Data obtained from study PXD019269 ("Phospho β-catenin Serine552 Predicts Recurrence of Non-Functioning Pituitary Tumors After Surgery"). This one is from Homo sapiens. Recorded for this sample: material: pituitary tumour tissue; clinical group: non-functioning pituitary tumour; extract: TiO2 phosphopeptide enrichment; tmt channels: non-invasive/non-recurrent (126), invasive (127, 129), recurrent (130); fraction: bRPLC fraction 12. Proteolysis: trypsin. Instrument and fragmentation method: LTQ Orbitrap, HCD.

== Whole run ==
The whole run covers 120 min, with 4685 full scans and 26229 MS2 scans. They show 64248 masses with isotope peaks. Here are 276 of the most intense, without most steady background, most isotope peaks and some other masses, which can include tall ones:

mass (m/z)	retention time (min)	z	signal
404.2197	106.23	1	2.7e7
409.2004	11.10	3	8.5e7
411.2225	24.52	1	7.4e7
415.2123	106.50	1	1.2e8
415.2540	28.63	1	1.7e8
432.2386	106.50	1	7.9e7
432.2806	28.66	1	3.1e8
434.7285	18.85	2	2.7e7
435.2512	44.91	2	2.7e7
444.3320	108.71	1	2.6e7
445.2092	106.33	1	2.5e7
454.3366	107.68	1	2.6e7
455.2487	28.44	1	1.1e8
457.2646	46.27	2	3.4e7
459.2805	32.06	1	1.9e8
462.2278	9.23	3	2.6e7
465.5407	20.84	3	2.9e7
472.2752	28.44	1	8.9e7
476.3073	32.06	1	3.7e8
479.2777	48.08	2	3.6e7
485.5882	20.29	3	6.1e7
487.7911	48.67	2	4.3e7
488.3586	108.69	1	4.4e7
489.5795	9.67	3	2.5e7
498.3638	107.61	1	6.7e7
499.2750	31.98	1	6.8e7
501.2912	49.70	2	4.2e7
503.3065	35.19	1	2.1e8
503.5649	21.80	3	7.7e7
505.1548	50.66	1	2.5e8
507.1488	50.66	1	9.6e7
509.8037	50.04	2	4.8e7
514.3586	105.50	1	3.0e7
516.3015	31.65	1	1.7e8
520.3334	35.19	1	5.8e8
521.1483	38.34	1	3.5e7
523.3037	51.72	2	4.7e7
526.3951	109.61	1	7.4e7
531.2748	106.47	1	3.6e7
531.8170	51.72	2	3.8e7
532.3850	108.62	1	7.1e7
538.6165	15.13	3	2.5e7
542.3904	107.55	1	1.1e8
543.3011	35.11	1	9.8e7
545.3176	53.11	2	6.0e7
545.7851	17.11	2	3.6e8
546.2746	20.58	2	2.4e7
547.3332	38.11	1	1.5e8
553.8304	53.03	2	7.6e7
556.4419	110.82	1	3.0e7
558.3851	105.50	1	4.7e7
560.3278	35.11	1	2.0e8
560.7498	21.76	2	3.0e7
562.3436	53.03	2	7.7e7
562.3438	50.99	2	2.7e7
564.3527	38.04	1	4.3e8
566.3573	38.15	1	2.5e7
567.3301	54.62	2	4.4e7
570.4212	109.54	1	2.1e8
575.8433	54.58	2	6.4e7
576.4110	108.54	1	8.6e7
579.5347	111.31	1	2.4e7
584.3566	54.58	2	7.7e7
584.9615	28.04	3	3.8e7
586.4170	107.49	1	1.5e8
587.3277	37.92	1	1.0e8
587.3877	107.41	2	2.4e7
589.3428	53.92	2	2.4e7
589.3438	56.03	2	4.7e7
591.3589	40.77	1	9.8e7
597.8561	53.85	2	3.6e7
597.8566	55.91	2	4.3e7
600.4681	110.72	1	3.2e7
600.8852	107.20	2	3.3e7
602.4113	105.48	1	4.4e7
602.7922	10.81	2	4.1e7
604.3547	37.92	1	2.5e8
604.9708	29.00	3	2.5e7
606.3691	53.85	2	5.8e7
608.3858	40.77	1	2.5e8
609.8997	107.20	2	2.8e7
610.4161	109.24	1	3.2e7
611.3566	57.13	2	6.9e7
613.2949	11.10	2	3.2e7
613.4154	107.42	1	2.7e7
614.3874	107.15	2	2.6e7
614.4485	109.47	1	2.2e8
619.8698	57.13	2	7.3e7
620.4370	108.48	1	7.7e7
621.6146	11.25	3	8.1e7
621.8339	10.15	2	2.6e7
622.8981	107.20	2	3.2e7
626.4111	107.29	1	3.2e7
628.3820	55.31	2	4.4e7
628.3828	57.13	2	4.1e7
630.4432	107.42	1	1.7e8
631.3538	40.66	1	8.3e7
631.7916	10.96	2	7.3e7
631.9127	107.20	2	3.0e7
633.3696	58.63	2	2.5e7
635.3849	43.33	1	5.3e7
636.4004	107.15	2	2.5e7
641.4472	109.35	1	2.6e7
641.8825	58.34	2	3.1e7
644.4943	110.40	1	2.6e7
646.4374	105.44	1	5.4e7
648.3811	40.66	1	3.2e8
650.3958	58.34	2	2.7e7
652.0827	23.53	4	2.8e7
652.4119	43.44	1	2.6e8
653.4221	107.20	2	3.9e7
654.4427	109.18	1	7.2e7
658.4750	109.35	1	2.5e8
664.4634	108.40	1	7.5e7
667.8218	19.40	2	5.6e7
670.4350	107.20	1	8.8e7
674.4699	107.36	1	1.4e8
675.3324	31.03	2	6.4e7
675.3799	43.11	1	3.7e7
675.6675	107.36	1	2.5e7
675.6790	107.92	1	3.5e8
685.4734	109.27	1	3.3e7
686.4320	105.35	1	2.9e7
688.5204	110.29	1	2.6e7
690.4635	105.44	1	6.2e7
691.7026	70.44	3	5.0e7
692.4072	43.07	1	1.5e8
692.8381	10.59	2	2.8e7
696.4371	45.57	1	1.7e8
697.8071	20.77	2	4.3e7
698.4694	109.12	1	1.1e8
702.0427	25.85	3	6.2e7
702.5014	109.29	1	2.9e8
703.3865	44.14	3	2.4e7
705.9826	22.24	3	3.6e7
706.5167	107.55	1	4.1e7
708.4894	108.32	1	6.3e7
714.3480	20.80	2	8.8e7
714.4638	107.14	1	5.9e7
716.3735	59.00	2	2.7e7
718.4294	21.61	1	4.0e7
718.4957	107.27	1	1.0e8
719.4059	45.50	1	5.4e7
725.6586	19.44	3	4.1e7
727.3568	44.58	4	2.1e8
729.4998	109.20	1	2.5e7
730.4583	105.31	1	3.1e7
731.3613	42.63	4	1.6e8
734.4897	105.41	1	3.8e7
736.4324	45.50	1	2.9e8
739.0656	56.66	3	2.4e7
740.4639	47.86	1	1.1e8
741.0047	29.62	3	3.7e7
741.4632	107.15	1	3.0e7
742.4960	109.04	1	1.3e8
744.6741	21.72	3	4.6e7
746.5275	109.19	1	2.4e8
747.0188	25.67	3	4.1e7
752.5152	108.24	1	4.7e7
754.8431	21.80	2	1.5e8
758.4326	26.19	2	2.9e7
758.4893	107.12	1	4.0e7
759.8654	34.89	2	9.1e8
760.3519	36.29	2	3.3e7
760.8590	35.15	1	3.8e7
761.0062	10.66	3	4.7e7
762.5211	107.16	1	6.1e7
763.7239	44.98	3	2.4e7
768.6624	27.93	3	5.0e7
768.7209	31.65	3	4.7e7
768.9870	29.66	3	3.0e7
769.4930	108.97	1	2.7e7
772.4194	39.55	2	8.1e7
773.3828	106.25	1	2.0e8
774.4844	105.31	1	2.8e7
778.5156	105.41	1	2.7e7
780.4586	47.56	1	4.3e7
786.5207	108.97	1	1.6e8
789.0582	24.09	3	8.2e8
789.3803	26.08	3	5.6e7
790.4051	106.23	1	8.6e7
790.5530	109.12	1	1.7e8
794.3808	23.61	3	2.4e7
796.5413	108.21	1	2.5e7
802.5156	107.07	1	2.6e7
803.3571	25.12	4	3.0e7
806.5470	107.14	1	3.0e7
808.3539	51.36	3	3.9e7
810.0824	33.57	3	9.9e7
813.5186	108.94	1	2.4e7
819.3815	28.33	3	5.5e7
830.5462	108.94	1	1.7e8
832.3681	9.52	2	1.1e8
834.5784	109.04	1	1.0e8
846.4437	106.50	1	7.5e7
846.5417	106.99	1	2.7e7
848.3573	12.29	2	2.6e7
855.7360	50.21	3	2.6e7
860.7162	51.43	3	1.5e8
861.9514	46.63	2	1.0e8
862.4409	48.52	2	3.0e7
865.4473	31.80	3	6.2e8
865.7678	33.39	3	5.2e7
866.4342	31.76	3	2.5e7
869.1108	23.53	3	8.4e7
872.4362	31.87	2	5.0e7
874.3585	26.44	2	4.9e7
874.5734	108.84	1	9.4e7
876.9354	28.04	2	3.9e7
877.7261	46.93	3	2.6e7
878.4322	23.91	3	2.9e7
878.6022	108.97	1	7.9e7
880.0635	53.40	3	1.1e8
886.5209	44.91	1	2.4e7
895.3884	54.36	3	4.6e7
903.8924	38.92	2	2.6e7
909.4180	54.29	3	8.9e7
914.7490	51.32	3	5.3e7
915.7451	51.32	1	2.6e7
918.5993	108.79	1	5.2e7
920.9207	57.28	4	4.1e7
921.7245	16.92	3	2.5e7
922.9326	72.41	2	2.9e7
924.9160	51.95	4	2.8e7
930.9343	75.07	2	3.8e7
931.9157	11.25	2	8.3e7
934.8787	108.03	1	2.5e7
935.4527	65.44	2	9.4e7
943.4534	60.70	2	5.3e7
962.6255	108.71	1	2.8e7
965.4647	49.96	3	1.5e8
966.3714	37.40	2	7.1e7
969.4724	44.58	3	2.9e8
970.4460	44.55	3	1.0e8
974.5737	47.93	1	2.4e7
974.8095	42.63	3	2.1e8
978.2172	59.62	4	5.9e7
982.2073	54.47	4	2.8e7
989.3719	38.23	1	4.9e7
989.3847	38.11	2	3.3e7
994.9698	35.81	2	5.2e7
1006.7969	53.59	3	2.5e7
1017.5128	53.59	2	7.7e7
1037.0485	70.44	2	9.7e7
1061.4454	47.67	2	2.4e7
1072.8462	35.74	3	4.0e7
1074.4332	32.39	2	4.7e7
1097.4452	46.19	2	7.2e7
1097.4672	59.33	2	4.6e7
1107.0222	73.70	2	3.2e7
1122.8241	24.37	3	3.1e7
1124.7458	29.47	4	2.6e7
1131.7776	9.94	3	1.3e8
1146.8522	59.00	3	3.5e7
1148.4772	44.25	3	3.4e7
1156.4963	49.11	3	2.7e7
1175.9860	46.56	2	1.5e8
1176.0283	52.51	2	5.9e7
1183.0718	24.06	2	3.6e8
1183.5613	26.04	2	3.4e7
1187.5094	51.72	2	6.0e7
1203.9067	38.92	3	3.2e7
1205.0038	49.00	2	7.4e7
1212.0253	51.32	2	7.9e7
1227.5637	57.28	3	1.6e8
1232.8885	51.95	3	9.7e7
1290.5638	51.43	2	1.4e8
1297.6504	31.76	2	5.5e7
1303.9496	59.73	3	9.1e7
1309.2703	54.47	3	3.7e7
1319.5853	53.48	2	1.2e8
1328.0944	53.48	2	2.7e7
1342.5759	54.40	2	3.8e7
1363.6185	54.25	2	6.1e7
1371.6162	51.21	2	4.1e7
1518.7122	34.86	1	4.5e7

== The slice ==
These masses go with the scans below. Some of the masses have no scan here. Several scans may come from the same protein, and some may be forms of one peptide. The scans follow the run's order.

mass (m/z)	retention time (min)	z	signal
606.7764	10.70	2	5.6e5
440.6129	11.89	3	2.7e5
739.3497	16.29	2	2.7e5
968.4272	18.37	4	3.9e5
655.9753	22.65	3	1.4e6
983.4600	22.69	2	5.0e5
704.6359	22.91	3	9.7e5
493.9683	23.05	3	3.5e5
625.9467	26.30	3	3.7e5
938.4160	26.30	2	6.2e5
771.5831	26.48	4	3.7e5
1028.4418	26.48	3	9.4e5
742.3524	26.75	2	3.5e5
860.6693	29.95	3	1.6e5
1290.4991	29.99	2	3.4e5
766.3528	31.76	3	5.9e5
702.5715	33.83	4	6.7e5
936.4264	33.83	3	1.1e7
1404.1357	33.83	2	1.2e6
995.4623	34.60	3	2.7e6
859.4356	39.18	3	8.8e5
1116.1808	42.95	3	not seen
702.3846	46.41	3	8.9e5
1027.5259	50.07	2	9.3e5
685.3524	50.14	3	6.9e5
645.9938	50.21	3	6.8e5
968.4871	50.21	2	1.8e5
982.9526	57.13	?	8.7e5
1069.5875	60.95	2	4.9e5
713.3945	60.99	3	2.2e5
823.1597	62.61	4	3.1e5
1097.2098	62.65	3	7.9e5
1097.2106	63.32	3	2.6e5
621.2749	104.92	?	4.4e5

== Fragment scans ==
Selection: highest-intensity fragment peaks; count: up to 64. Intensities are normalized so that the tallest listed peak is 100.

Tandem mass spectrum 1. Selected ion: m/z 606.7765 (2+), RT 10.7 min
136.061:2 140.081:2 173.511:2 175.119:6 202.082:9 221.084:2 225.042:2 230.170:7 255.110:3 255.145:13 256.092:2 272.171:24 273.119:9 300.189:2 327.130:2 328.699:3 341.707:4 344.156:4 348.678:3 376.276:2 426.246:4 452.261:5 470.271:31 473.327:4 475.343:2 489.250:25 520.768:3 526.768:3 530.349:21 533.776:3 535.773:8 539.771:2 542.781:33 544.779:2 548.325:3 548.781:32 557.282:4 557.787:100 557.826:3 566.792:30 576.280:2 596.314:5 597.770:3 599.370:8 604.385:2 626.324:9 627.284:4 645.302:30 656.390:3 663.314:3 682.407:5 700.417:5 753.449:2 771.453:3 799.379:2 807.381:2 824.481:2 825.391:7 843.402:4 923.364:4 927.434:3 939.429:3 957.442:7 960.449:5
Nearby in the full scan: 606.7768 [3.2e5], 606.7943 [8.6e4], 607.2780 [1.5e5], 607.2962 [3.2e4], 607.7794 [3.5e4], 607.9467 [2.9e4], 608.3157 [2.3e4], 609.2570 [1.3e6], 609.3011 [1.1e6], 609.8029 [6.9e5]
Fragment annotation: y1 = 175.119, y2 = 272.171, y4 = 470.271, b3 = 489.250, b4 = 576.280, y2-NH3 = 255.145, y4-H2O = 452.261, y6-H3PO4 = 626.324, b5-H3PO4 = 645.302, b7-H3PO4 = 843.402, b7-H2O = 923.364, parent-H3PO4^2 = 557.787, parent-H2O^2 = 597.770, whole tag = 230.170
Proposed sequence: (tmt)-GSDSS(ph)PTPR
Posterior probability: 0.95

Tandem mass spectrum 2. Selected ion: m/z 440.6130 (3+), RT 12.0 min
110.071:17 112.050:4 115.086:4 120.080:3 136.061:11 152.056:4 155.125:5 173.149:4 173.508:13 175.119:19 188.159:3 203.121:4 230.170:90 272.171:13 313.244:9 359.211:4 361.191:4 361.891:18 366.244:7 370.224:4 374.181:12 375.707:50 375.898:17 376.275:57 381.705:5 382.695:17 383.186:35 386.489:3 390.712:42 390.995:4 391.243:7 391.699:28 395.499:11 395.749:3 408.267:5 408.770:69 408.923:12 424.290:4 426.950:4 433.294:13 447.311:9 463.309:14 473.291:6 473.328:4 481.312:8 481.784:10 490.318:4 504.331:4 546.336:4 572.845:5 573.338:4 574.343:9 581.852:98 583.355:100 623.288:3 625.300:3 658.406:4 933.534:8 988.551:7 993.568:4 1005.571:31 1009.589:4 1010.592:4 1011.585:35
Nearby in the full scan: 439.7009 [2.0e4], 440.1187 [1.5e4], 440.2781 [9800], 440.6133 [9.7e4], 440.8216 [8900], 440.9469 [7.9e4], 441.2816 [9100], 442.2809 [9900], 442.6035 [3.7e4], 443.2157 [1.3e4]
Fragment annotation: y1 = 376.275, y2 = 433.294, y3 = 490.318, y4^2 = 424.290, y6^2 = 481.312, b1 = 359.211, y3-NH3 = 473.291, whole tag = 230.170
Proposed sequence: (tmt)-EGGK(tmt)GGK(tmt)
Posterior probability: 0.90

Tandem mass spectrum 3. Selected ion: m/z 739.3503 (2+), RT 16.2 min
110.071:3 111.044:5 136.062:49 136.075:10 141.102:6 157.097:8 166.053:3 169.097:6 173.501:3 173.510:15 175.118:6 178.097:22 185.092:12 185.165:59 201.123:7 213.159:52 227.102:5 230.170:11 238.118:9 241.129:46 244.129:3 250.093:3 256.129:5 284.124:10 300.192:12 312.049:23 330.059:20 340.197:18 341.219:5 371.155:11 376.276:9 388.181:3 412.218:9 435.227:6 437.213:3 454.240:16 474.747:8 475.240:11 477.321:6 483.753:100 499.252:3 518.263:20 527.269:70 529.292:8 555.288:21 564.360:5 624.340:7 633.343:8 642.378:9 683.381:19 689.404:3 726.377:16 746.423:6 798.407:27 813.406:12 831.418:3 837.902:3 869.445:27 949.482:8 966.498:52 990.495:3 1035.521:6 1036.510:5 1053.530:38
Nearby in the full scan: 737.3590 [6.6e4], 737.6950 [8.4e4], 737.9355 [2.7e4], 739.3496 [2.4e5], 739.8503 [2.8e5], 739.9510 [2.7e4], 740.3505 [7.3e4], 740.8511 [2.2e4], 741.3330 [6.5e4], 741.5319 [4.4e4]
Fragment annotation: none made
Proposed sequence: not identified

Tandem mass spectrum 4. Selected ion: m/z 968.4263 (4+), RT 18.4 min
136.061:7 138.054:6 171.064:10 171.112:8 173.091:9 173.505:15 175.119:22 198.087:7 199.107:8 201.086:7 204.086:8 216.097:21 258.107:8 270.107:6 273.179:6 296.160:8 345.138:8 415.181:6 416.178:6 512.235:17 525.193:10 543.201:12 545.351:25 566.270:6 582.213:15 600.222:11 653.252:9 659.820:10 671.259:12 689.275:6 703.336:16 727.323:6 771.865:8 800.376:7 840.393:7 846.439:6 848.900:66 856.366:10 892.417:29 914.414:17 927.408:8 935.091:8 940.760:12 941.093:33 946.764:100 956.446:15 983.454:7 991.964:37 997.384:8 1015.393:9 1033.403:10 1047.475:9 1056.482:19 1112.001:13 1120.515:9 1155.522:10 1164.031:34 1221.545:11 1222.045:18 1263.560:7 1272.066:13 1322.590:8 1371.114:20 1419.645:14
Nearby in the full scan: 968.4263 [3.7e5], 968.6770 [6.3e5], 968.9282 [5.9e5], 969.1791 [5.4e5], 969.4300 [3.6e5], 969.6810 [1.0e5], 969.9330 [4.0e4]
Fragment annotation: y1 = 175.119, y4 = 545.351, y4^2 = 273.179, y7 = 846.439, y12^2 = 659.820, y13^2 = 703.336, y14^2 = 771.865, y15^2 = 800.376, y16^2 = 848.900, y16^3 = 566.270, y17^2 = 892.417, y18^2 = 956.446, y19^2 = 991.964, y20^2 = 1056.482, y21^2 = 1120.515, y22^2 = 1164.031, y23^2 = 1221.545, y24^2 = 1272.066, y25^2 = 1322.590, y26^2 = 1371.114, y26^3 = 914.414, y27^2 = 1419.645, y27^3 = 946.764, b2 = 201.086, b8 = 689.275, b11 = 1033.403, y16-NH3^2 = 840.393, y19-NH3^2 = 983.454, y20-H2O^2 = 1047.475, y21-NH3^2 = 1112.001, y22-NH3^2 = 1155.522, y24-NH3^2 = 1263.560, b3-H2O = 270.107, b6-H2O = 543.201, b7-H2O = 600.222, b8-H2O = 671.259, b11-H2O = 1015.393, a2 = 173.091, internal PT-CO = 171.112, internal SQ-H2O = 198.087, internal PT = 199.107, internal SQ = 216.097, internal QE = 258.107, internal PPT = 296.160, internal SQE = 345.138, internal PTTD = 415.181, internal ASQE = 416.178, internal PPTTD = 512.235, y23^2 13C = 1222.045
Proposed sequence: EASDGTGASQEPPTTDSQEAQSPGHSSAGQEGEDTLRR
Posterior probability: 0.99

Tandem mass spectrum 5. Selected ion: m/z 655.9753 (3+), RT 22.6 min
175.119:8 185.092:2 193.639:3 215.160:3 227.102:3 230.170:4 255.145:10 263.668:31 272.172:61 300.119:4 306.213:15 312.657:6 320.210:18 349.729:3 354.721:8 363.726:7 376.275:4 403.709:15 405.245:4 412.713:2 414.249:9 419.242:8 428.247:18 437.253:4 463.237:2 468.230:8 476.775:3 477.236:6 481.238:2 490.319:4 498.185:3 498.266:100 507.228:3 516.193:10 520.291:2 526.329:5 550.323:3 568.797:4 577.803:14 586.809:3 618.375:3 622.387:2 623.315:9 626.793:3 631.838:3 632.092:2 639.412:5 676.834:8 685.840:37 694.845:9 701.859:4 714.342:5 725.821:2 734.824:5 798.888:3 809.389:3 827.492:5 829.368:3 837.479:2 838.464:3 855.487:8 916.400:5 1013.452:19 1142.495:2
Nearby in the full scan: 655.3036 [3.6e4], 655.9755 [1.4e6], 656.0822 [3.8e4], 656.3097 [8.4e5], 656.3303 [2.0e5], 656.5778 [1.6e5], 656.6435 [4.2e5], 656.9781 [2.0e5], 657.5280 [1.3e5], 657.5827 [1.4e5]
Fragment annotation: y1 = 175.119, y2 = 272.172, y4 = 498.266, y6 = 714.342, y7 = 829.368, y8 = 916.400, y9 = 1013.452, y9^2 = 507.228, y10 = 1142.495, b1^2 = 193.639, b3^2 = 312.657, b5^2 = 412.713, b6^2 = 477.236, b9^2 = 626.793, b11^2 = 734.824, y2-NH3 = 255.145, y4-NH3 = 481.238, b3-H3PO4 = 526.329, b3-H3PO4^2 = 263.668, b4-H3PO4 = 639.412, b4-H3PO4^2 = 320.210, b5-H3PO4^2 = 363.726, b5-H2O^2 = 403.709, b6-H3PO4 = 855.487, b6-H3PO4^2 = 428.247, b6-H2O^2 = 468.230, b7-H3PO4^2 = 476.775, b8-H3PO4^2 = 520.291, b9-H3PO4^2 = 577.803, b11-H3PO4^2 = 685.840, b11-H2O^2 = 725.821, b13-H3PO4^2 = 798.888, parent-H3PO4^3 = 623.315, internal PS = 185.092, internal EP = 227.102, internal PSD = 300.119, internal PSDTD = 516.193, whole tag = 230.170
Proposed sequence: (tmt)-RAS(ph)ISEPSDTDPEPR
Posterior probability: 0.99

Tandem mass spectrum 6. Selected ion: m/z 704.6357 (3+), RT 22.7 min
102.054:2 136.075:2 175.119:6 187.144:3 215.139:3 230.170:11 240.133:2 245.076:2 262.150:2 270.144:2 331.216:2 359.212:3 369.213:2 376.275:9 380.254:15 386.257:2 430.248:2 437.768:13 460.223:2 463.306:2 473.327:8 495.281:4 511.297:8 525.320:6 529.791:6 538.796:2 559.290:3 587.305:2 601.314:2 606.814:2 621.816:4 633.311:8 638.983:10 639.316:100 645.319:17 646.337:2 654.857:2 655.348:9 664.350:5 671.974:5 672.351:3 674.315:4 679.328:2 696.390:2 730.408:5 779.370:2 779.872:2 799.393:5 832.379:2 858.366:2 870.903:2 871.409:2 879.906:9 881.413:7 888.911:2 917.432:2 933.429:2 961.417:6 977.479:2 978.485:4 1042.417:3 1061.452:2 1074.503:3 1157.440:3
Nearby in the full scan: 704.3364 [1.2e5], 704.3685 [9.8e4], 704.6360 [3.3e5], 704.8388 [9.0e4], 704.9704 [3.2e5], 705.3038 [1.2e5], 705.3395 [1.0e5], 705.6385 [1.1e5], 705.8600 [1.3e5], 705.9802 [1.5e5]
Fragment annotation: y1 = 175.119, y4^2 = 380.254, y5^2 = 437.768, y6^2 = 495.281, b1 = 359.212, b2 = 430.248, b3 = 559.290, b4 = 674.315, y7-H3PO4^2 = 529.791, y8-H3PO4^2 = 587.305, b6-H3PO4 = 858.366, a1 = 331.216, parent-H3PO4^3 = 671.974, immonium E = 102.054, whole tag = 230.170
Proposed sequence: (tmt)-EAEDS(ph)DS(ph)DDNIK(tmt)R
Posterior probability: 0.99

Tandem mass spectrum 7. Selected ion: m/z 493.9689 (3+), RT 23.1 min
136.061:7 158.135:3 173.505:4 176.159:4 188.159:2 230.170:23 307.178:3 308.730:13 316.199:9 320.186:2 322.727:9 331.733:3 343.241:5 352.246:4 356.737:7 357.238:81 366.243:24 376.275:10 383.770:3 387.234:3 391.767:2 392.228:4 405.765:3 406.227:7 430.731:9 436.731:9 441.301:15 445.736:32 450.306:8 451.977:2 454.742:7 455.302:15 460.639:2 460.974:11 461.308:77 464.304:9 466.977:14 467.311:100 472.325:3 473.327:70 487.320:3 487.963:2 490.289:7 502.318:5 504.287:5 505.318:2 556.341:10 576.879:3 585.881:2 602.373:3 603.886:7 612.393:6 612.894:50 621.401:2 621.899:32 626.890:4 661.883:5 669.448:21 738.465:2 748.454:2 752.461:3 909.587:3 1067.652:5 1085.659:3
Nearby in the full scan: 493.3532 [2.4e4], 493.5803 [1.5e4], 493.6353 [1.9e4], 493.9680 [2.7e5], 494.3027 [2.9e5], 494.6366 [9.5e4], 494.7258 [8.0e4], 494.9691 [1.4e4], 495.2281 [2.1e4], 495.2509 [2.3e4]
Fragment annotation: y1 = 376.275, y2 = 473.327, y4 = 669.448, b2^2 = 322.727, b3^2 = 406.227, b5^2 = 504.287, y5-H3PO4 = 738.465, b3-H3PO4^2 = 357.238, b4-H3PO4^2 = 405.765, b5-H3PO4 = 909.587, b5-H3PO4^2 = 455.302, parent-H3PO4^3 = 461.308, parent-H2O^3 = 487.963, whole tag = 230.170
Proposed sequence: (tmt)-GK(tmt)S(ph)PVPK(tmt)
Posterior probability: 0.99

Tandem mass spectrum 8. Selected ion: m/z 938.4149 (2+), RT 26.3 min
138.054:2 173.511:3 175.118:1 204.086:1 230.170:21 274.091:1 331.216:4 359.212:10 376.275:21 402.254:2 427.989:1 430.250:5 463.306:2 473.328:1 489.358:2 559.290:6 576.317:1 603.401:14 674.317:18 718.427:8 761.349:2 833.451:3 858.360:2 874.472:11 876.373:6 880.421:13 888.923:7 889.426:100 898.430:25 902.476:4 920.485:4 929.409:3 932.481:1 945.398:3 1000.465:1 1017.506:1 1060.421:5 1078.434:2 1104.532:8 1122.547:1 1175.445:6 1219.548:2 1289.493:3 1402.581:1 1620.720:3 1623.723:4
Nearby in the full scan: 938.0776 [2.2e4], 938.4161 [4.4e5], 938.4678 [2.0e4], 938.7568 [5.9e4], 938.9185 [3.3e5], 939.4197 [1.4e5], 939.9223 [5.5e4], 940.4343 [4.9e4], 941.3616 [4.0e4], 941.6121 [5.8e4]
Relative to scan 6, this peptide measures about 236.07 Da lighter. Shared peaks include that scan's b1, b2, b3 and b4.
Fragment annotation: y1 = 376.275, y2 = 489.358, y3 = 603.401, y4 = 718.427, y5 = 833.451, b1 = 359.212, b2 = 430.250, b3 = 559.290, b4 = 674.317, b5 = 761.349, b6 = 876.373, y6-H3PO4 = 902.476, y7-H3PO4 = 1017.506, y8-H3PO4 = 1104.532, b6-H2O = 858.360, b7-H3PO4 = 945.398, b8-H3PO4 = 1060.421, b9-H3PO4 = 1175.445, b10-H3PO4 = 1289.493, b11-H3PO4 = 1402.581, a1 = 331.216, a2 = 402.254, parent-H3PO4^2 = 889.426, parent-H2O^2 = 929.409, whole tag = 230.170
Proposed sequence: (tmt)-EAEDSDS(ph)DDNIK(tmt)
Posterior probability: 0.99

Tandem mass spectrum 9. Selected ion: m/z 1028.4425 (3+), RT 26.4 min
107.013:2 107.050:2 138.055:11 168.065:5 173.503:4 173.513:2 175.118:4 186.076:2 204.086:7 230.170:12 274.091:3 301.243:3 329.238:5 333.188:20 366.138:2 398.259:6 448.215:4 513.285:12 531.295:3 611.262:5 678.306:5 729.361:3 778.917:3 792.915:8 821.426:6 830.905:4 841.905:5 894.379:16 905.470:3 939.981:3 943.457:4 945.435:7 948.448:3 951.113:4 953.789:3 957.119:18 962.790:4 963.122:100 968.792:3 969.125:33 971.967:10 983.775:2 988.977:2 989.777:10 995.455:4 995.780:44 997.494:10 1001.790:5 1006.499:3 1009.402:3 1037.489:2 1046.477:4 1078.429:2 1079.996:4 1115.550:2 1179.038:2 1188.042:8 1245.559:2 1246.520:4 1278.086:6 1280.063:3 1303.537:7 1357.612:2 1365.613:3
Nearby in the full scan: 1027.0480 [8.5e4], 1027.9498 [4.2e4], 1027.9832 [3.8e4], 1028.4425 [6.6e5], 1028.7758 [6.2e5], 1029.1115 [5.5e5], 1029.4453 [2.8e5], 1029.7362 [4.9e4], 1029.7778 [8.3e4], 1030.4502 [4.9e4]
Fragment annotation: y1 = 175.118, y3 = 333.188, y4 = 448.215, y6 = 678.306, y8 = 894.379, y9 = 1009.402, b1 = 329.238, b3 = 611.262, b11^2 = 841.905, y10-H3PO4 = 1078.429, y12-H3PO4 = 1246.520, y13-H3PO4 = 1303.537, y14-H3PO4^2 = 830.905, y16-H3PO4^2 = 943.457, y17-H3PO4^2 = 971.967, y19-H3PO4^2 = 1079.996, y21-H3PO4^2 = 1188.042, y22-H3PO4^2 = 1245.559, b2-H3PO4 = 398.259, b3-H3PO4 = 513.285, b5-H3PO4 = 729.361, b7-H3PO4 = 945.435, b11-H3PO4^2 = 792.915, b12-H3PO4^2 = 821.426, b14-H3PO4^2 = 905.470, b15-H3PO4^2 = 988.977, b16-H3PO4^2 = 1046.477, a1 = 301.243, parent-H3PO4^3 = 995.780, whole tag = 230.170
Proposed sequence: (tmt)-VS(ph)DSESEGPQK(tmt)GPAS(ph)DSETEDASR
Posterior probability: 0.98

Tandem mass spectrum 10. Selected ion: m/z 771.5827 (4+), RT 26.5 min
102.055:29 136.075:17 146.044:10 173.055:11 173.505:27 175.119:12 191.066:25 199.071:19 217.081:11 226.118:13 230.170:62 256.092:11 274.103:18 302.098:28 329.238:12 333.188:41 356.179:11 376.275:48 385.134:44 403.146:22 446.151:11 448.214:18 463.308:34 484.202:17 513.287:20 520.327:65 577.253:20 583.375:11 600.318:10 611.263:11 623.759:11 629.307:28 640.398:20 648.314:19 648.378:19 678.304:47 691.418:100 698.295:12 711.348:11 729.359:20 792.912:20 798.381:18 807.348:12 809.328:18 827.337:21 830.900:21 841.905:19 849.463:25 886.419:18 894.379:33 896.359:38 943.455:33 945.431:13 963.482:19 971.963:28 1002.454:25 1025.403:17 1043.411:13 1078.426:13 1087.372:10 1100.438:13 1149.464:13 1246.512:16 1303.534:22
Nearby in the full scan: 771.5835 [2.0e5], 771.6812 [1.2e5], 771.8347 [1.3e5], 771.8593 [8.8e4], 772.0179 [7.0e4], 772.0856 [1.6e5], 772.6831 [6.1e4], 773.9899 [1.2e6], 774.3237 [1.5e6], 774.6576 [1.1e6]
Same neutral mass as scan 9, in a different charge state and at about the same time. The peaks in common include that scan's b1, b3, b11^2, y1, y3, y4, y6 and y8.
Fragment annotation: y1 = 175.119, y3 = 333.188, y4 = 448.214, y5 = 577.253, y6 = 678.304, y7 = 807.348, y8 = 894.379, b1 = 329.238, b3 = 611.263, b4 = 698.295, b5 = 827.337, b7 = 1043.411, b8 = 1100.438, b11^2 = 841.905, y10-H3PO4 = 1078.426, y11-H3PO4 = 1149.464, y12-H3PO4 = 1246.512, y12-H3PO4^2 = 623.759, y13-H3PO4 = 1303.534, y14-H3PO4^2 = 830.900, y16-H3PO4^2 = 943.455, y17-H3PO4^2 = 971.963, b3-H3PO4 = 513.287, b4-H3PO4 = 600.318, b5-H3PO4 = 729.359, b5-H2O = 809.328, b6-H2O = 896.359, b7-H3PO4 = 945.431, b7-H2O = 1025.403, b8-H3PO4 = 1002.454, b11-H3PO4^2 = 792.912, internal SE-H2O = 199.071, internal SE = 217.081, internal PQ = 226.118, internal SEG-H2O = 256.092, internal SEG = 274.103, internal ESEG = 403.146, internal PQK(tmt) = 583.375, internal GPQK(tmt) = 640.398, immonium E = 102.055, whole tag = 230.170
Proposed sequence: (tmt)-VS(ph)DSESEGPQK(tmt)GPAS(ph)DSETEDASR
Posterior probability: 0.95

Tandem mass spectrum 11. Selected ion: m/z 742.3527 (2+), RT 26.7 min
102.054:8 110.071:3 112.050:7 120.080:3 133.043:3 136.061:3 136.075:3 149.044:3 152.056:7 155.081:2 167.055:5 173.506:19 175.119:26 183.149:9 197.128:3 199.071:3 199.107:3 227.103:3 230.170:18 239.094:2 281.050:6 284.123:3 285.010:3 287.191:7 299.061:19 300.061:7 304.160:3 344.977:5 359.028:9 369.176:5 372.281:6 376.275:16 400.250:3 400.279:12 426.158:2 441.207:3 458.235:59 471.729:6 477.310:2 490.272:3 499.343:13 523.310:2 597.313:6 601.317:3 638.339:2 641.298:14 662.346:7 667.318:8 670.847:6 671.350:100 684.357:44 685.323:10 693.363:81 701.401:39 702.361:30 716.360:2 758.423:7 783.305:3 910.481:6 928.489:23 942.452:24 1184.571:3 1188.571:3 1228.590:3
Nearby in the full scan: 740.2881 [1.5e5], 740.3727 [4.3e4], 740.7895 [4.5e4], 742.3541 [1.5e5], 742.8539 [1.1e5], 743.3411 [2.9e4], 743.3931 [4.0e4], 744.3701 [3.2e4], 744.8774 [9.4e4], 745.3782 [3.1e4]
Fragment annotation: y1 = 175.119, y2 = 304.160, y4 = 458.235, y7 = 783.305, b1 = 287.191, b2 = 400.279, b3 = 499.343, b5 = 701.401, b6 = 758.423, y4-NH3 = 441.207, y7-H3PO4 = 685.323, b8-H3PO4 = 928.489, a2 = 372.281, parent-H3PO4^2 = 693.363, internal PGE = 284.123, immonium E = 102.054, whole tag = 230.170
Proposed sequence: (tmt)-GLVSDGTS(ph)PGER
Posterior probability: 0.95

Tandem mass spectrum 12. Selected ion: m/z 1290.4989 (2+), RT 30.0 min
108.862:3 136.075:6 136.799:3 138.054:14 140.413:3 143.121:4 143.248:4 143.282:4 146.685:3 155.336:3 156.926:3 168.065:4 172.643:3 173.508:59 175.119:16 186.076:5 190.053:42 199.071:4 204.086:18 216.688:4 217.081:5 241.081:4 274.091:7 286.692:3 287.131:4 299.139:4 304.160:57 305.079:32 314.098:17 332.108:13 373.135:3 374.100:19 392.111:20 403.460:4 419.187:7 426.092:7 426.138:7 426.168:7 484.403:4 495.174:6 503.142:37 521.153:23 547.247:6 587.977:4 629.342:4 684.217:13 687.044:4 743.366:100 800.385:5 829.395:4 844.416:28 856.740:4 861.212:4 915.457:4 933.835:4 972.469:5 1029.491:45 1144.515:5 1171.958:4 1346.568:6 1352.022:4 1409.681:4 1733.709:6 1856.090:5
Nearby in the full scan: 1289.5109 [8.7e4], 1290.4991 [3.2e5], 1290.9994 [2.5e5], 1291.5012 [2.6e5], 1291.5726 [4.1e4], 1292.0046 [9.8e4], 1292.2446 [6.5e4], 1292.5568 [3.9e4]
Fragment annotation: y1 = 175.119, y2 = 304.160, y3 = 419.187, y4 = 547.247, y6 = 743.366, y7 = 844.416, y8 = 915.457, y9 = 972.469, y10 = 1029.491, y11 = 1144.515, y13 = 1346.568, y17 = 1733.709, b1 = 190.053, b2 = 305.079, b3 = 392.111, b4 = 521.153, b5 = 684.217, y2-NH3 = 287.131, b2-CH4SO = 241.081, b3-H2O = 374.100, b4-H2O = 503.142, internal SE-H2O = 199.071, internal SE = 217.081, internal DSE-H2O = 314.098, internal DSE = 332.108, internal QDE = 373.135, internal DSEY = 495.174, immonium Y = 136.075
Proposed sequence: (ac)-M(ox)DSEYYSGDQSDDGGATPVQDER
Posterior probability: 0.99

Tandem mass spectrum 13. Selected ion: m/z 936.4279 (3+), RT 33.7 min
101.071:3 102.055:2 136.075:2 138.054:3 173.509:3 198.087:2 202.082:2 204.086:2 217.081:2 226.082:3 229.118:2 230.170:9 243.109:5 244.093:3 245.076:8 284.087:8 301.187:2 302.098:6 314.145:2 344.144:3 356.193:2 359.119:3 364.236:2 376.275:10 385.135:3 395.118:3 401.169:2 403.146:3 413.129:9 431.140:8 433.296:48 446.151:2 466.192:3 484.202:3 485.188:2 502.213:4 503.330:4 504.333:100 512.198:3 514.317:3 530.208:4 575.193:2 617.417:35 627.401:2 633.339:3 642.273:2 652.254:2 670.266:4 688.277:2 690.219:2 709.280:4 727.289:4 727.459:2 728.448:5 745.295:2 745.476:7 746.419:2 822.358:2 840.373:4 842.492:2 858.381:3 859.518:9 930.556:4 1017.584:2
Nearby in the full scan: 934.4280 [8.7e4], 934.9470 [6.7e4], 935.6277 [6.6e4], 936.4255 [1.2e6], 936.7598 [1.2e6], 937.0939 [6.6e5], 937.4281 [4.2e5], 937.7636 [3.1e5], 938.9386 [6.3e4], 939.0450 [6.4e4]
Fragment annotation: y1 = 376.275, y2 = 433.296, y3 = 504.333, y4 = 617.417, y5 = 745.476, y6 = 859.518, y7 = 930.556, y8 = 1017.584, b3 = 302.098, b4 = 431.140, b5 = 530.208, b7 = 688.277, b8 = 745.295, b9 = 858.381, y5-NH3 = 728.448, y6-NH3 = 842.492, b3-H2O = 284.087, b4-H2O = 413.129, b5-H2O = 512.198, b7-H2O = 670.266, b8-H2O = 727.289, b9-H2O = 840.373, a1 = 102.055, a4 = 403.146, a5 = 502.213, internal NS = 202.082, internal TD = 217.081, internal NE-H2O = 226.082, internal EV = 229.118, internal NQ = 243.109, internal NE = 244.093, internal DE = 245.076, internal ANQ = 314.145, internal DEV = 344.144, internal NQI = 356.193, internal DNE = 359.119, internal GDEV = 401.169, internal TDDN = 446.151, immonium Q = 101.071, whole tag = 230.170
Proposed sequence: EGDEVGTGITDDNEDENSANQIAGK(tmt)
Posterior probability: 0.99

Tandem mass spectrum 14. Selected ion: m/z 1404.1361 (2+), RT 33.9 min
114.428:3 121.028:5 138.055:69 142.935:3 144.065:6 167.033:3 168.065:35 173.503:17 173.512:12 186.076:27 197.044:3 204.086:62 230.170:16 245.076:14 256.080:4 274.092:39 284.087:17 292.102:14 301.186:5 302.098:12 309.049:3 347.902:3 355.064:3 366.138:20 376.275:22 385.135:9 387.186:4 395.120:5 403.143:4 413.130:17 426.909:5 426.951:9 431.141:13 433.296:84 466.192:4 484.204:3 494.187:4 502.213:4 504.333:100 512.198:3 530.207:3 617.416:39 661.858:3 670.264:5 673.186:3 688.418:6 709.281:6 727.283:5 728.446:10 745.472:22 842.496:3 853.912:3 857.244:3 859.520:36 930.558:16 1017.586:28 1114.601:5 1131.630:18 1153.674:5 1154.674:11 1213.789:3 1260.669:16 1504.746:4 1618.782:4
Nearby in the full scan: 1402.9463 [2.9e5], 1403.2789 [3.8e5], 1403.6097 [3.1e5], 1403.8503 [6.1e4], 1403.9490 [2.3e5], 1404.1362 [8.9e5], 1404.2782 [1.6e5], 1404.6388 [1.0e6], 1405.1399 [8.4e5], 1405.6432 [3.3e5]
The same neutral mass as scan 13, in a different charge state and at about the same time. Recurring here: that scan's y1, y2, y3, y4, y5, y6, y7 and y8.
Fragment annotation: y1 = 376.275, y2 = 433.296, y3 = 504.333, y4 = 617.416, y5 = 745.472, y6 = 859.520, y7 = 930.558, y8 = 1017.586, y9 = 1131.630, y10 = 1260.669, y12 = 1504.746, y13 = 1618.782, b3 = 302.098, b4 = 431.141, b5 = 530.207, y5-NH3 = 728.446, y6-NH3 = 842.496, y9-NH3 = 1114.601, b3-H2O = 284.087, b4-H2O = 413.130, b5-H2O = 512.198, b7-H2O = 670.264, b8-H2O = 727.283, a4 = 403.143, a5 = 502.213, internal DE = 245.076, internal EVGT = 387.186, whole tag = 230.170
Proposed sequence: EGDEVGTGITDDNEDENSANQIAGK(tmt)
Posterior probability: 0.99

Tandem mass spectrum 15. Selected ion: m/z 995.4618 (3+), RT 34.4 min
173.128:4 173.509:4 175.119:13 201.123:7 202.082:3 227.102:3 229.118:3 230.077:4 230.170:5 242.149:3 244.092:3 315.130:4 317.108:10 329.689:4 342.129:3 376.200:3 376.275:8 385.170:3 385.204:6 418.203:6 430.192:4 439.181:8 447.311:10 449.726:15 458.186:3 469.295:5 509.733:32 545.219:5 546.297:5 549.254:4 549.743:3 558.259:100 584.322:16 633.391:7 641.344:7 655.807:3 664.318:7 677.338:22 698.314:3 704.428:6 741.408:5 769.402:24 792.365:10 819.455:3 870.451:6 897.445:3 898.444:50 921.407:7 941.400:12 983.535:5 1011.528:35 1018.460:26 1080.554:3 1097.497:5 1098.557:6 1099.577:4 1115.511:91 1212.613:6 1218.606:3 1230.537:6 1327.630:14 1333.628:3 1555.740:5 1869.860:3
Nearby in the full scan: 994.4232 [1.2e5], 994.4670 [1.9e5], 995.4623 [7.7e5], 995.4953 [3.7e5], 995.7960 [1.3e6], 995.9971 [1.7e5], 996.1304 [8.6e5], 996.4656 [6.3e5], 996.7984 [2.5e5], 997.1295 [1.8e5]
Fragment annotation: y1 = 175.119, b5 = 898.444, b6 = 1011.528, b7 = 1098.557, b8 = 1212.613, y5-H2O = 584.322, b7-H2O = 1080.554, a5 = 870.451, a6 = 983.535
Proposed sequence: (tmt)-AWM(ox)TYISNWFEQDDWYEGLQR isolated at M+1
Posterior probability: 0.40
Next best: anything else - 0.60

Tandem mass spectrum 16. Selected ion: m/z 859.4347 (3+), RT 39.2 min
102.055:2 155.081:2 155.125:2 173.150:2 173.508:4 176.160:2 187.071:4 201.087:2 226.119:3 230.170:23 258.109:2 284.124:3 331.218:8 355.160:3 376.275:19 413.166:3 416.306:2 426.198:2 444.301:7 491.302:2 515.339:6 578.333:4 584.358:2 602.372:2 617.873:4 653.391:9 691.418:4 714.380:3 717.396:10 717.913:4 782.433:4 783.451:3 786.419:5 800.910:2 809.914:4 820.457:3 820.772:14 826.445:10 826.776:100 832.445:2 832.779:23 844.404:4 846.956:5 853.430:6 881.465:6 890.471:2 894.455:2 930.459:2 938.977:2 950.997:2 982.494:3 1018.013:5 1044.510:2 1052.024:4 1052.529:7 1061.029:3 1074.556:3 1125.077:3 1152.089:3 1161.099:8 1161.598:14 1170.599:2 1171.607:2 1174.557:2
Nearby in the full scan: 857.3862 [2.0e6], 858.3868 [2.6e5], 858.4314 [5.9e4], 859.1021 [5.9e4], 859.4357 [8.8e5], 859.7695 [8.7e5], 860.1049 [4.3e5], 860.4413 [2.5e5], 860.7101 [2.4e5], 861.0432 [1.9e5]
Fragment annotation: y1 = 376.275, y2 = 491.302, y3 = 578.333, y4 = 691.418, y5 = 820.457, y7^2 = 617.873, y8^2 = 653.391, y9^2 = 717.913, y10^2 = 782.433, y11^2 = 846.956, y12^2 = 930.459, b1 = 331.218, b2 = 444.301, b3 = 515.339, b4 = 602.372, b5 = 717.396, y12-H3PO4^2 = 881.465, y13-H3PO4^2 = 938.977, y14-H3PO4^2 = 982.494, y15-H3PO4^2 = 1018.013, y16-H3PO4^2 = 1074.556, b4-H2O = 584.358, b6-H3PO4 = 786.419, b8-H3PO4 = 1044.510, b13-H3PO4^2 = 894.455, b14-H3PO4^2 = 950.997, b16-H3PO4^2 = 1052.024, a2 = 416.306, parent-H3PO4^3 = 826.776, parent-H2O^3 = 853.430, internal EA = 201.087, internal EAG = 258.109, immonium E = 102.055, whole tag = 230.170, b16-H3PO4^2 13C = 1052.529
Proposed sequence: (tmt)-TIASDS(ph)EEEAGK(tmt)ELSDK(tmt)
Posterior probability: 0.99

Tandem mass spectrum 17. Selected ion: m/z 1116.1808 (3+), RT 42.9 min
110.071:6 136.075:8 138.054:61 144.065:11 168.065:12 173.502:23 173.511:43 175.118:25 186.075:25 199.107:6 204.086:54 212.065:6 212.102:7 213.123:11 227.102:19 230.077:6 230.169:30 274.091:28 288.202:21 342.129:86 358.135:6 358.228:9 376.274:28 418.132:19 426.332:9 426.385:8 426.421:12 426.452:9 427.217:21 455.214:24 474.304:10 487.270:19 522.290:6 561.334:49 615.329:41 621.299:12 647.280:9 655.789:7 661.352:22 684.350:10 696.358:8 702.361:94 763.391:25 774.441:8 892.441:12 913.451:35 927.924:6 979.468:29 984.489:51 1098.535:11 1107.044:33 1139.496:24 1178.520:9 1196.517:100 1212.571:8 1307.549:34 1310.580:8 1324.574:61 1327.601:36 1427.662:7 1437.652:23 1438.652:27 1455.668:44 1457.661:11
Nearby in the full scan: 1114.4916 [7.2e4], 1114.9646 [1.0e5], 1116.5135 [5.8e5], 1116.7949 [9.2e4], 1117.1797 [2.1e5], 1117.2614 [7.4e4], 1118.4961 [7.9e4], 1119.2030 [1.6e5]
Fragment annotation: y1 = 175.118, y2 = 288.202, y4 = 474.304, y5 = 561.334, y7 = 763.391, y8 = 892.441, y9 = 979.468, y10 = 1139.496, y11 = 1196.517, y12 = 1324.574, y13 = 1437.652, b1 = 358.228, b2 = 487.270, b3 = 615.329, b4 = 702.361, b6 = 913.451, b7 = 984.489, b8 = 1098.535, b9 = 1212.571, b10 = 1327.601, b11 = 1455.668, y11-H2O = 1178.520, y12-NH3 = 1307.549, b4-H2O = 684.350, b10-NH3 = 1310.580, b11-NH3 = 1438.652, a11 = 1427.662, internal PE-CO = 199.107, internal PN = 212.102, internal PE = 227.102, internal ND = 230.077, internal PED = 342.129, internal NDQ = 358.135, internal PEDL = 455.214, internal PEDLIQ = 696.358, whole tag = 230.169
Proposed sequence: (tmt)-QEQSPNANNDQPEDLIQGC(cam)SESDSSVLR
Posterior probability: 0.99

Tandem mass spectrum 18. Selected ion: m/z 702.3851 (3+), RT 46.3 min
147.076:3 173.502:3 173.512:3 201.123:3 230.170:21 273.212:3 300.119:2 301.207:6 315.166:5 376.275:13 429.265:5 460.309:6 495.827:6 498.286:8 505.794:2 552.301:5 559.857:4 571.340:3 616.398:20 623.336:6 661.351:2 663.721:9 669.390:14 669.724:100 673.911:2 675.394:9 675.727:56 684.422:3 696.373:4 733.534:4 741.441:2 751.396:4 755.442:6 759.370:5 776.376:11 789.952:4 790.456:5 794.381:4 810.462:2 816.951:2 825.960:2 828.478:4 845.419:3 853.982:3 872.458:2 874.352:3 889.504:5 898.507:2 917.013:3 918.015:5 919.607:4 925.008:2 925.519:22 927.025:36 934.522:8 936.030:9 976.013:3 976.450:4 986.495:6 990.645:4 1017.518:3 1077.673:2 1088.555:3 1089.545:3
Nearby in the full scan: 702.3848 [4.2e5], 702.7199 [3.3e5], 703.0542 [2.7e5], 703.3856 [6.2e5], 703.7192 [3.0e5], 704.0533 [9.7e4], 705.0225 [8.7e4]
Fragment annotation: y1 = 376.275, y2 = 733.534, y3 = 919.607, y3^2 = 460.309, y4 = 990.645, y4^2 = 495.827, y5^2 = 559.857, y6^2 = 616.398, y7^2 = 673.911, y8^2 = 755.442, b1 = 301.207, b2 = 429.265, b5 = 874.352, y9-H3PO4^2 = 789.952, y10-H3PO4^2 = 853.982, b3-H3PO4 = 498.286, b4-H3PO4 = 661.351, b5-H3PO4 = 776.376, b7-H3PO4 = 1017.518, b8-H3PO4 = 1088.555, a1 = 273.212, parent-H3PO4^3 = 669.724, parent-H2O^3 = 696.373, whole tag = 230.170, y9-H3PO4^2 13C = 790.456
Proposed sequence: (tmt)-AQS(ph)YDIQAWK(tmt)K(tmt)
Posterior probability: 0.99

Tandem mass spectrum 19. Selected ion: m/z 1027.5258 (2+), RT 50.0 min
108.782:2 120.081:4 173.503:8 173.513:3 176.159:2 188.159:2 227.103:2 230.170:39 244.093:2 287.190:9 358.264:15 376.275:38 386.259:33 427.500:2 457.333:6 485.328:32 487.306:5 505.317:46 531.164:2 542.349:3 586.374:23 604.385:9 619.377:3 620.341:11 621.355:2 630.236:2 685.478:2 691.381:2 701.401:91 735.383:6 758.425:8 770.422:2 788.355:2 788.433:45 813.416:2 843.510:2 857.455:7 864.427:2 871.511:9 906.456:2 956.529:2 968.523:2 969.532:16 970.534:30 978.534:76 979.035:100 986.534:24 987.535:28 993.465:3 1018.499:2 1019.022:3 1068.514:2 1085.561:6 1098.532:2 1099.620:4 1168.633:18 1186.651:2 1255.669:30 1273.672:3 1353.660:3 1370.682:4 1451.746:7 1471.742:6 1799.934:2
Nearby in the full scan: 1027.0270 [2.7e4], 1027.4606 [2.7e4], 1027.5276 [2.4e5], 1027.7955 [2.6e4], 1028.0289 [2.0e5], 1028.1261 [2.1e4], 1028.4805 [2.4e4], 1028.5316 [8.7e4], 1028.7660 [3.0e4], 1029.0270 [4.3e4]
Fragment annotation: y1 = 376.275, y2 = 505.317, y3 = 620.341, y4 = 691.381, y5 = 788.433, y7 = 1068.514, b1 = 287.190, b2 = 386.259, b3 = 485.328, b4 = 586.374, b5 = 701.401, b6 = 758.425, b7 = 871.511, b8 = 986.534, b9 = 1099.620, y2-H2O = 487.306, y5-H2O = 770.422, y6-H3PO4 = 857.455, y7-H3PO4 = 970.534, y8-H3PO4 = 1085.561, y10-H3PO4 = 1255.669, y12-H3PO4 = 1471.742, b8-H2O = 968.523, b10-H3PO4 = 1168.633, b13-H3PO4 = 1451.746, a2 = 358.264, a3 = 457.333, a7 = 843.510, parent-H3PO4^2 = 978.534, whole tag = 230.170, parent-H3PO4^2 13C = 979.035, b8 13C = 987.535
Proposed sequence: (tmt)-GVVTN(deam)GLDLS(ph)PADEK(tmt)
Posterior probability: 0.90

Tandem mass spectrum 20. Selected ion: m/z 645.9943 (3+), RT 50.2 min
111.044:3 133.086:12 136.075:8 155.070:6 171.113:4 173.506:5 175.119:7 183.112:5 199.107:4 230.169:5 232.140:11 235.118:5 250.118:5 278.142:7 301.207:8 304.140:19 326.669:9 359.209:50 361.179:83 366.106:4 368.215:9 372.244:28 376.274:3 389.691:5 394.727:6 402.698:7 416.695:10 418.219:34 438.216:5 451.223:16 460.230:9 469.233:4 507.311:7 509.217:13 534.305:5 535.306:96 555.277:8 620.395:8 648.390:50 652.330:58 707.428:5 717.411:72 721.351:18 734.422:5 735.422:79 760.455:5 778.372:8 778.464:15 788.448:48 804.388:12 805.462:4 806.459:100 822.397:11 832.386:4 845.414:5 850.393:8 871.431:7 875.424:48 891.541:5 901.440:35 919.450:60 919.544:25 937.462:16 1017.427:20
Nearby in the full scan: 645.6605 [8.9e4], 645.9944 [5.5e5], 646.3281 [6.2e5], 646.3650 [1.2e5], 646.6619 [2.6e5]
Fragment annotation: y1 = 175.119, y2 = 232.140, y3 = 418.219, y4 = 555.277, y4^2 = 278.142, y5 = 652.330, y5^2 = 326.669, y8 = 1017.427, y8^2 = 509.217, b1 = 301.207, b2 = 372.244, b3 = 535.306, b4 = 648.390, b5 = 735.422, b6 = 806.459, b7 = 919.544, y6-H3PO4 = 721.351, y6-H3PO4^2 = 361.179, y7-H3PO4 = 822.397, y8-H3PO4 = 919.450, y8-H3PO4^2 = 460.230, b5-H2O = 717.411, b6-H2O = 788.448, a3 = 507.311, a4 = 620.395, a5 = 707.428, a6 = 778.464, internal PT-CO = 171.113, internal PT = 199.107, internal PH = 235.118, internal PTS(ph) = 366.106, immonium Y = 136.075, whole tag = 230.169
Proposed sequence: (tmt)-AAYISALPTS(ph)PHWGR
Posterior probability: 0.99

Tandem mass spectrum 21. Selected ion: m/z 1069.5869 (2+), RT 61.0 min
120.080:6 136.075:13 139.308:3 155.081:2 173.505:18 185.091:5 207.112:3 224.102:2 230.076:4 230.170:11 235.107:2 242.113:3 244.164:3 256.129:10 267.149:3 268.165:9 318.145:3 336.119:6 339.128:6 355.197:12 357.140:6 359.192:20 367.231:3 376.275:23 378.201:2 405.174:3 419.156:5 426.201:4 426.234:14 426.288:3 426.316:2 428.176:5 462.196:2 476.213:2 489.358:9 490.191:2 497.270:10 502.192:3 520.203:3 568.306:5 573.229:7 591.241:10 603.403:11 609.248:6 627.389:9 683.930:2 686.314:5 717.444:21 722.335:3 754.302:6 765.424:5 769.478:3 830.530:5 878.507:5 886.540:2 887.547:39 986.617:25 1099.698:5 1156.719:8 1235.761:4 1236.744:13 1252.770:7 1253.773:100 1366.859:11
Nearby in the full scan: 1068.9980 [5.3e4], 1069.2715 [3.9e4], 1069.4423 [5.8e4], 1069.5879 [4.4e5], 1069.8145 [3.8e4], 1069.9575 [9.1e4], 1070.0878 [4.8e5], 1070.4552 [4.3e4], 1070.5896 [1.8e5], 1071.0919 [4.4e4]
Fragment annotation: y1 = 376.275, y2 = 489.358, y3 = 603.403, y4 = 717.444, y5 = 830.530, y6 = 887.547, y7 = 986.617, y8 = 1099.698, y9 = 1156.719, y10 = 1253.773, y10^2 = 627.389, y11 = 1366.859, y11^2 = 683.930, b2 = 235.107, b6 = 609.248, y10-NH3 = 1236.744, b5-H2O = 490.191, b6-H2O = 591.241, b7-H2O = 754.302, a2 = 207.112, internal PG = 155.081, internal LPG = 268.165, internal YDG = 336.119, internal PGIV = 367.231, internal TYL = 378.201, immonium Y = 136.075, whole tag = 230.170
Proposed sequence: AYDGTTYLPGIVGLNNIK(tmt)
Posterior probability: 0.99

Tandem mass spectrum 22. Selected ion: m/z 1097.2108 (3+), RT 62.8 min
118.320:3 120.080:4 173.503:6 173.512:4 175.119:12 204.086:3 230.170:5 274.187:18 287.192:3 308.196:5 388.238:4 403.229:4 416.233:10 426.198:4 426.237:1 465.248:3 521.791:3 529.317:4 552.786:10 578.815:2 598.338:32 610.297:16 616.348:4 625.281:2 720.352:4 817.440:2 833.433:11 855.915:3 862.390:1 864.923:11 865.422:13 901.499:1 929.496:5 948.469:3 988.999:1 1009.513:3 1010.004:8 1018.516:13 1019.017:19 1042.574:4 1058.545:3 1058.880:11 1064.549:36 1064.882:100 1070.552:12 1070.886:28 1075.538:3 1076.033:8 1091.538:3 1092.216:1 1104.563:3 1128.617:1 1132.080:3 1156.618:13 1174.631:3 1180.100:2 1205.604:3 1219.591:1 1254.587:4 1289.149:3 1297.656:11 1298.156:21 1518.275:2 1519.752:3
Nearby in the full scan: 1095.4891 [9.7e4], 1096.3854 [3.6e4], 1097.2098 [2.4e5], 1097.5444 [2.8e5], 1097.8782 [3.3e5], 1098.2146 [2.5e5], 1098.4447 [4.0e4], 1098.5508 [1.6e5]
Fragment annotation: y1 = 175.119, y2 = 274.187, y3 = 403.229, y6 = 720.352, y7 = 833.433, y8 = 948.469, y9 = 1104.563, y9^2 = 552.786, y10 = 1219.591, y10^2 = 610.297, y15^2 = 864.923, y18^2 = 1018.516, y19^2 = 1075.538, y20^2 = 1132.080, y21^2 = 1205.604, y23^2 = 1297.656, b1 = 287.192, b2 = 416.233, b3 = 529.317, b9 = 1254.587, y15-H2O^2 = 855.915, y18-H2O^2 = 1009.513, y18-NH3^2 = 1010.004, y23-NH3^2 = 1289.149, b4-H3PO4 = 598.338, b6-H2O = 862.390, b7-H3PO4 = 929.496, b8-H3PO4 = 1042.574, b9-H3PO4 = 1156.618, b20-H3PO4^2 = 1180.100, a2 = 388.238, parent-H3PO4^3 = 1064.549, parent-NH3^3 = 1091.538, internal PPL = 308.196, internal PPSIDD = 625.281, immonium F = 120.080, whole tag = 230.170, y15^2 13C = 865.422, y18^2 13C = 1019.017, parent-H3PO4^3 13C = 1064.882, y23^2 13C = 1298.156
Proposed sequence: (tmt)-GELS(ph)PSFLNPPLPPSIDDRDLSTEEVR
Posterior probability: 0.85
Next best: (tmt)-GELSPS(ph)FLNPPLPPSIDDRDLSTEEVR - 0.10
The fragments leave the site open.

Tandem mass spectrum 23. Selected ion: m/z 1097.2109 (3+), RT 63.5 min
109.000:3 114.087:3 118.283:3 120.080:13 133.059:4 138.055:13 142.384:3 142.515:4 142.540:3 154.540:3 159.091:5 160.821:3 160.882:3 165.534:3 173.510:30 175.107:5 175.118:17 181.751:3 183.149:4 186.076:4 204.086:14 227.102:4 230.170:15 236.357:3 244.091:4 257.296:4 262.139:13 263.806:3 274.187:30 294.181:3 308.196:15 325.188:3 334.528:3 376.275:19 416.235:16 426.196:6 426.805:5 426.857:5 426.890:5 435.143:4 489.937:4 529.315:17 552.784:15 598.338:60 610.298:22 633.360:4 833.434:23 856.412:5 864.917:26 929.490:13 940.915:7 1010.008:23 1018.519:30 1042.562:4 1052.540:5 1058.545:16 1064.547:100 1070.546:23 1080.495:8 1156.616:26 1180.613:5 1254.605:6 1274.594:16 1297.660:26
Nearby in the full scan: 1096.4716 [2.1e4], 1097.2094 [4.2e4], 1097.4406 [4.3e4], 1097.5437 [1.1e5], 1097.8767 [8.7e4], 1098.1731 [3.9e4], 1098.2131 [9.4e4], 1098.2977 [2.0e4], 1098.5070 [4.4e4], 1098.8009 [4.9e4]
The same precursor as scan 22. The peaks in common include scan 22's y1, y2, y7, y9^2, y10^2, y15^2, y18^2 and y23^2.
Fragment annotation: y1 = 175.118, y2 = 274.187, y7 = 833.434, y9^2 = 552.784, y10^2 = 610.298, y15^2 = 864.917, y18^2 = 1018.519, y23^2 = 1297.660, b2 = 416.235, b3 = 529.315, b9 = 1254.605, y15-NH3^2 = 856.412, y18-NH3^2 = 1010.008, b4-H3PO4 = 598.338, b7-H3PO4 = 929.490, b8-H3PO4 = 1042.562, b9-H3PO4 = 1156.616, parent-H3PO4^3 = 1064.547, internal PPL = 308.196, internal LNP = 325.188, immonium F = 120.080, whole tag = 230.170
Proposed sequence: (tmt)-GELS(ph)PSFLNPPLPPSIDDRDLSTEEVR
Posterior probability: 0.90

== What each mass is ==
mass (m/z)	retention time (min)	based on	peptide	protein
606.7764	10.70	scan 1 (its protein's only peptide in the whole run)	(tmt)-GSDSS(ph)PTPR	SNPH (rests on one peptide)
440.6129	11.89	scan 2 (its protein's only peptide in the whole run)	(tmt)-EGGK(tmt)GGK(tmt)	TANC1 (rests on one peptide)
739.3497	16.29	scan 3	not assigned	-
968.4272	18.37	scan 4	EASDGTGASQEPPTTDSQEAQSPGHSSAGQEGEDTLRR	TOR1AIP2
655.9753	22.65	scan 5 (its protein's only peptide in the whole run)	(tmt)-RAS(ph)ISEPSDTDPEPR	STK11IP (rests on one peptide)
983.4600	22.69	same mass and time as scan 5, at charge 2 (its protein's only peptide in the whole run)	(tmt)-RAS(ph)ISEPSDTDPEPR	STK11IP (rests on one peptide)
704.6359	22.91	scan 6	(tmt)-EAEDS(ph)DS(ph)DDNIK(tmt)R	IWS1
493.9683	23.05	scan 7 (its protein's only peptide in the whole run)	(tmt)-GK(tmt)S(ph)PVPK(tmt)	NEFM (rests on one peptide)
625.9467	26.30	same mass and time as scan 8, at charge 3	(tmt)-EAEDSDS(ph)DDNIK(tmt)	IWS1
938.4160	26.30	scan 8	(tmt)-EAEDSDS(ph)DDNIK(tmt)	IWS1
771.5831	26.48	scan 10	(tmt)-VS(ph)DSESEGPQK(tmt)GPAS(ph)DSETEDASR	IWS1
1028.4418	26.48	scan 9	(tmt)-VS(ph)DSESEGPQK(tmt)GPAS(ph)DSETEDASR	IWS1
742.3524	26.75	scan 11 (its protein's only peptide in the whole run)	(tmt)-GLVSDGTS(ph)PGER	SH2B1 (rests on one peptide)
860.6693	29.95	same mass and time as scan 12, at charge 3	(ac)-M(ox)DSEYYSGDQSDDGGATPVQDER	IWS1
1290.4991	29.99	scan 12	(ac)-M(ox)DSEYYSGDQSDDGGATPVQDER	IWS1
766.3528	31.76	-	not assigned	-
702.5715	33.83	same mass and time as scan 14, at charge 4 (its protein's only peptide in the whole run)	EGDEVGTGITDDNEDENSANQIAGK(tmt)	INTS14 (rests on one peptide)
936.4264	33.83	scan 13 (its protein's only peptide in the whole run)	EGDEVGTGITDDNEDENSANQIAGK(tmt)	INTS14 (rests on one peptide)
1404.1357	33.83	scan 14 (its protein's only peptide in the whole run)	EGDEVGTGITDDNEDENSANQIAGK(tmt)	INTS14 (rests on one peptide)
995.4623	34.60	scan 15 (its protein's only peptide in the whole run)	(tmt)-AWM(ox)TYISNWFEQDDWYEGLQR isolated at M+1 (only a guess)	WDR17, if the peptide is right (rests on one peptide)
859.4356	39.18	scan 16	(tmt)-TIASDS(ph)EEEAGK(tmt)ELSDK(tmt)	IWS1
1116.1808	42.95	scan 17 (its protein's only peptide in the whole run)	(tmt)-QEQSPNANNDQPEDLIQGC(cam)SESDSSVLR	BPTF (rests on one peptide)
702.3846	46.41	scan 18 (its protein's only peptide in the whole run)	(tmt)-AQS(ph)YDIQAWK(tmt)K(tmt)	PHIP (rests on one peptide)
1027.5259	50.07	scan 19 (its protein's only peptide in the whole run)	(tmt)-GVVTN(deam)GLDLS(ph)PADEK(tmt)	NEFM (rests on one peptide)
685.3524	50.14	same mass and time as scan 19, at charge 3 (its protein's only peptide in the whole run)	(tmt)-GVVTN(deam)GLDLS(ph)PADEK(tmt)	NEFM (rests on one peptide)
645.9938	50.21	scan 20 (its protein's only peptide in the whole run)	(tmt)-AAYISALPTS(ph)PHWGR	USP35 (rests on one peptide)
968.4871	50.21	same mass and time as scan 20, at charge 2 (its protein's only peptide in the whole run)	(tmt)-AAYISALPTS(ph)PHWGR	USP35 (rests on one peptide)
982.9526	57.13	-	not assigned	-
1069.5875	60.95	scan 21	AYDGTTYLPGIVGLNNIK(tmt)	USP39
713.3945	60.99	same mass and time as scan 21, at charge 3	AYDGTTYLPGIVGLNNIK(tmt)	USP39
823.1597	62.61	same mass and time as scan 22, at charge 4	(tmt)-GELS(ph)PSFLNPPLPPSIDDRDLSTEEVR (site uncertain)	MAP1A
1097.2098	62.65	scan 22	(tmt)-GELS(ph)PSFLNPPLPPSIDDRDLSTEEVR (site uncertain)	MAP1A
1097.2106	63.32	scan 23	(tmt)-GELS(ph)PSFLNPPLPPSIDDRDLSTEEVR	MAP1A
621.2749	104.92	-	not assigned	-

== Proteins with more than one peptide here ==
- Scans 6, 8, 9, 10, 12 and 16: 5 peptides of Protein IWS1 homolog (IWS1, Q96ST2). These scans cover residues 1-23, 299-322, 435-451 and 507-519 of its 819 residues.
- Scans 7 and 19: 2 peptides of Neurofilament medium polypeptide (NEFM, P07197). These scans cover residues 626-632 and 828-842 of its 916 residues.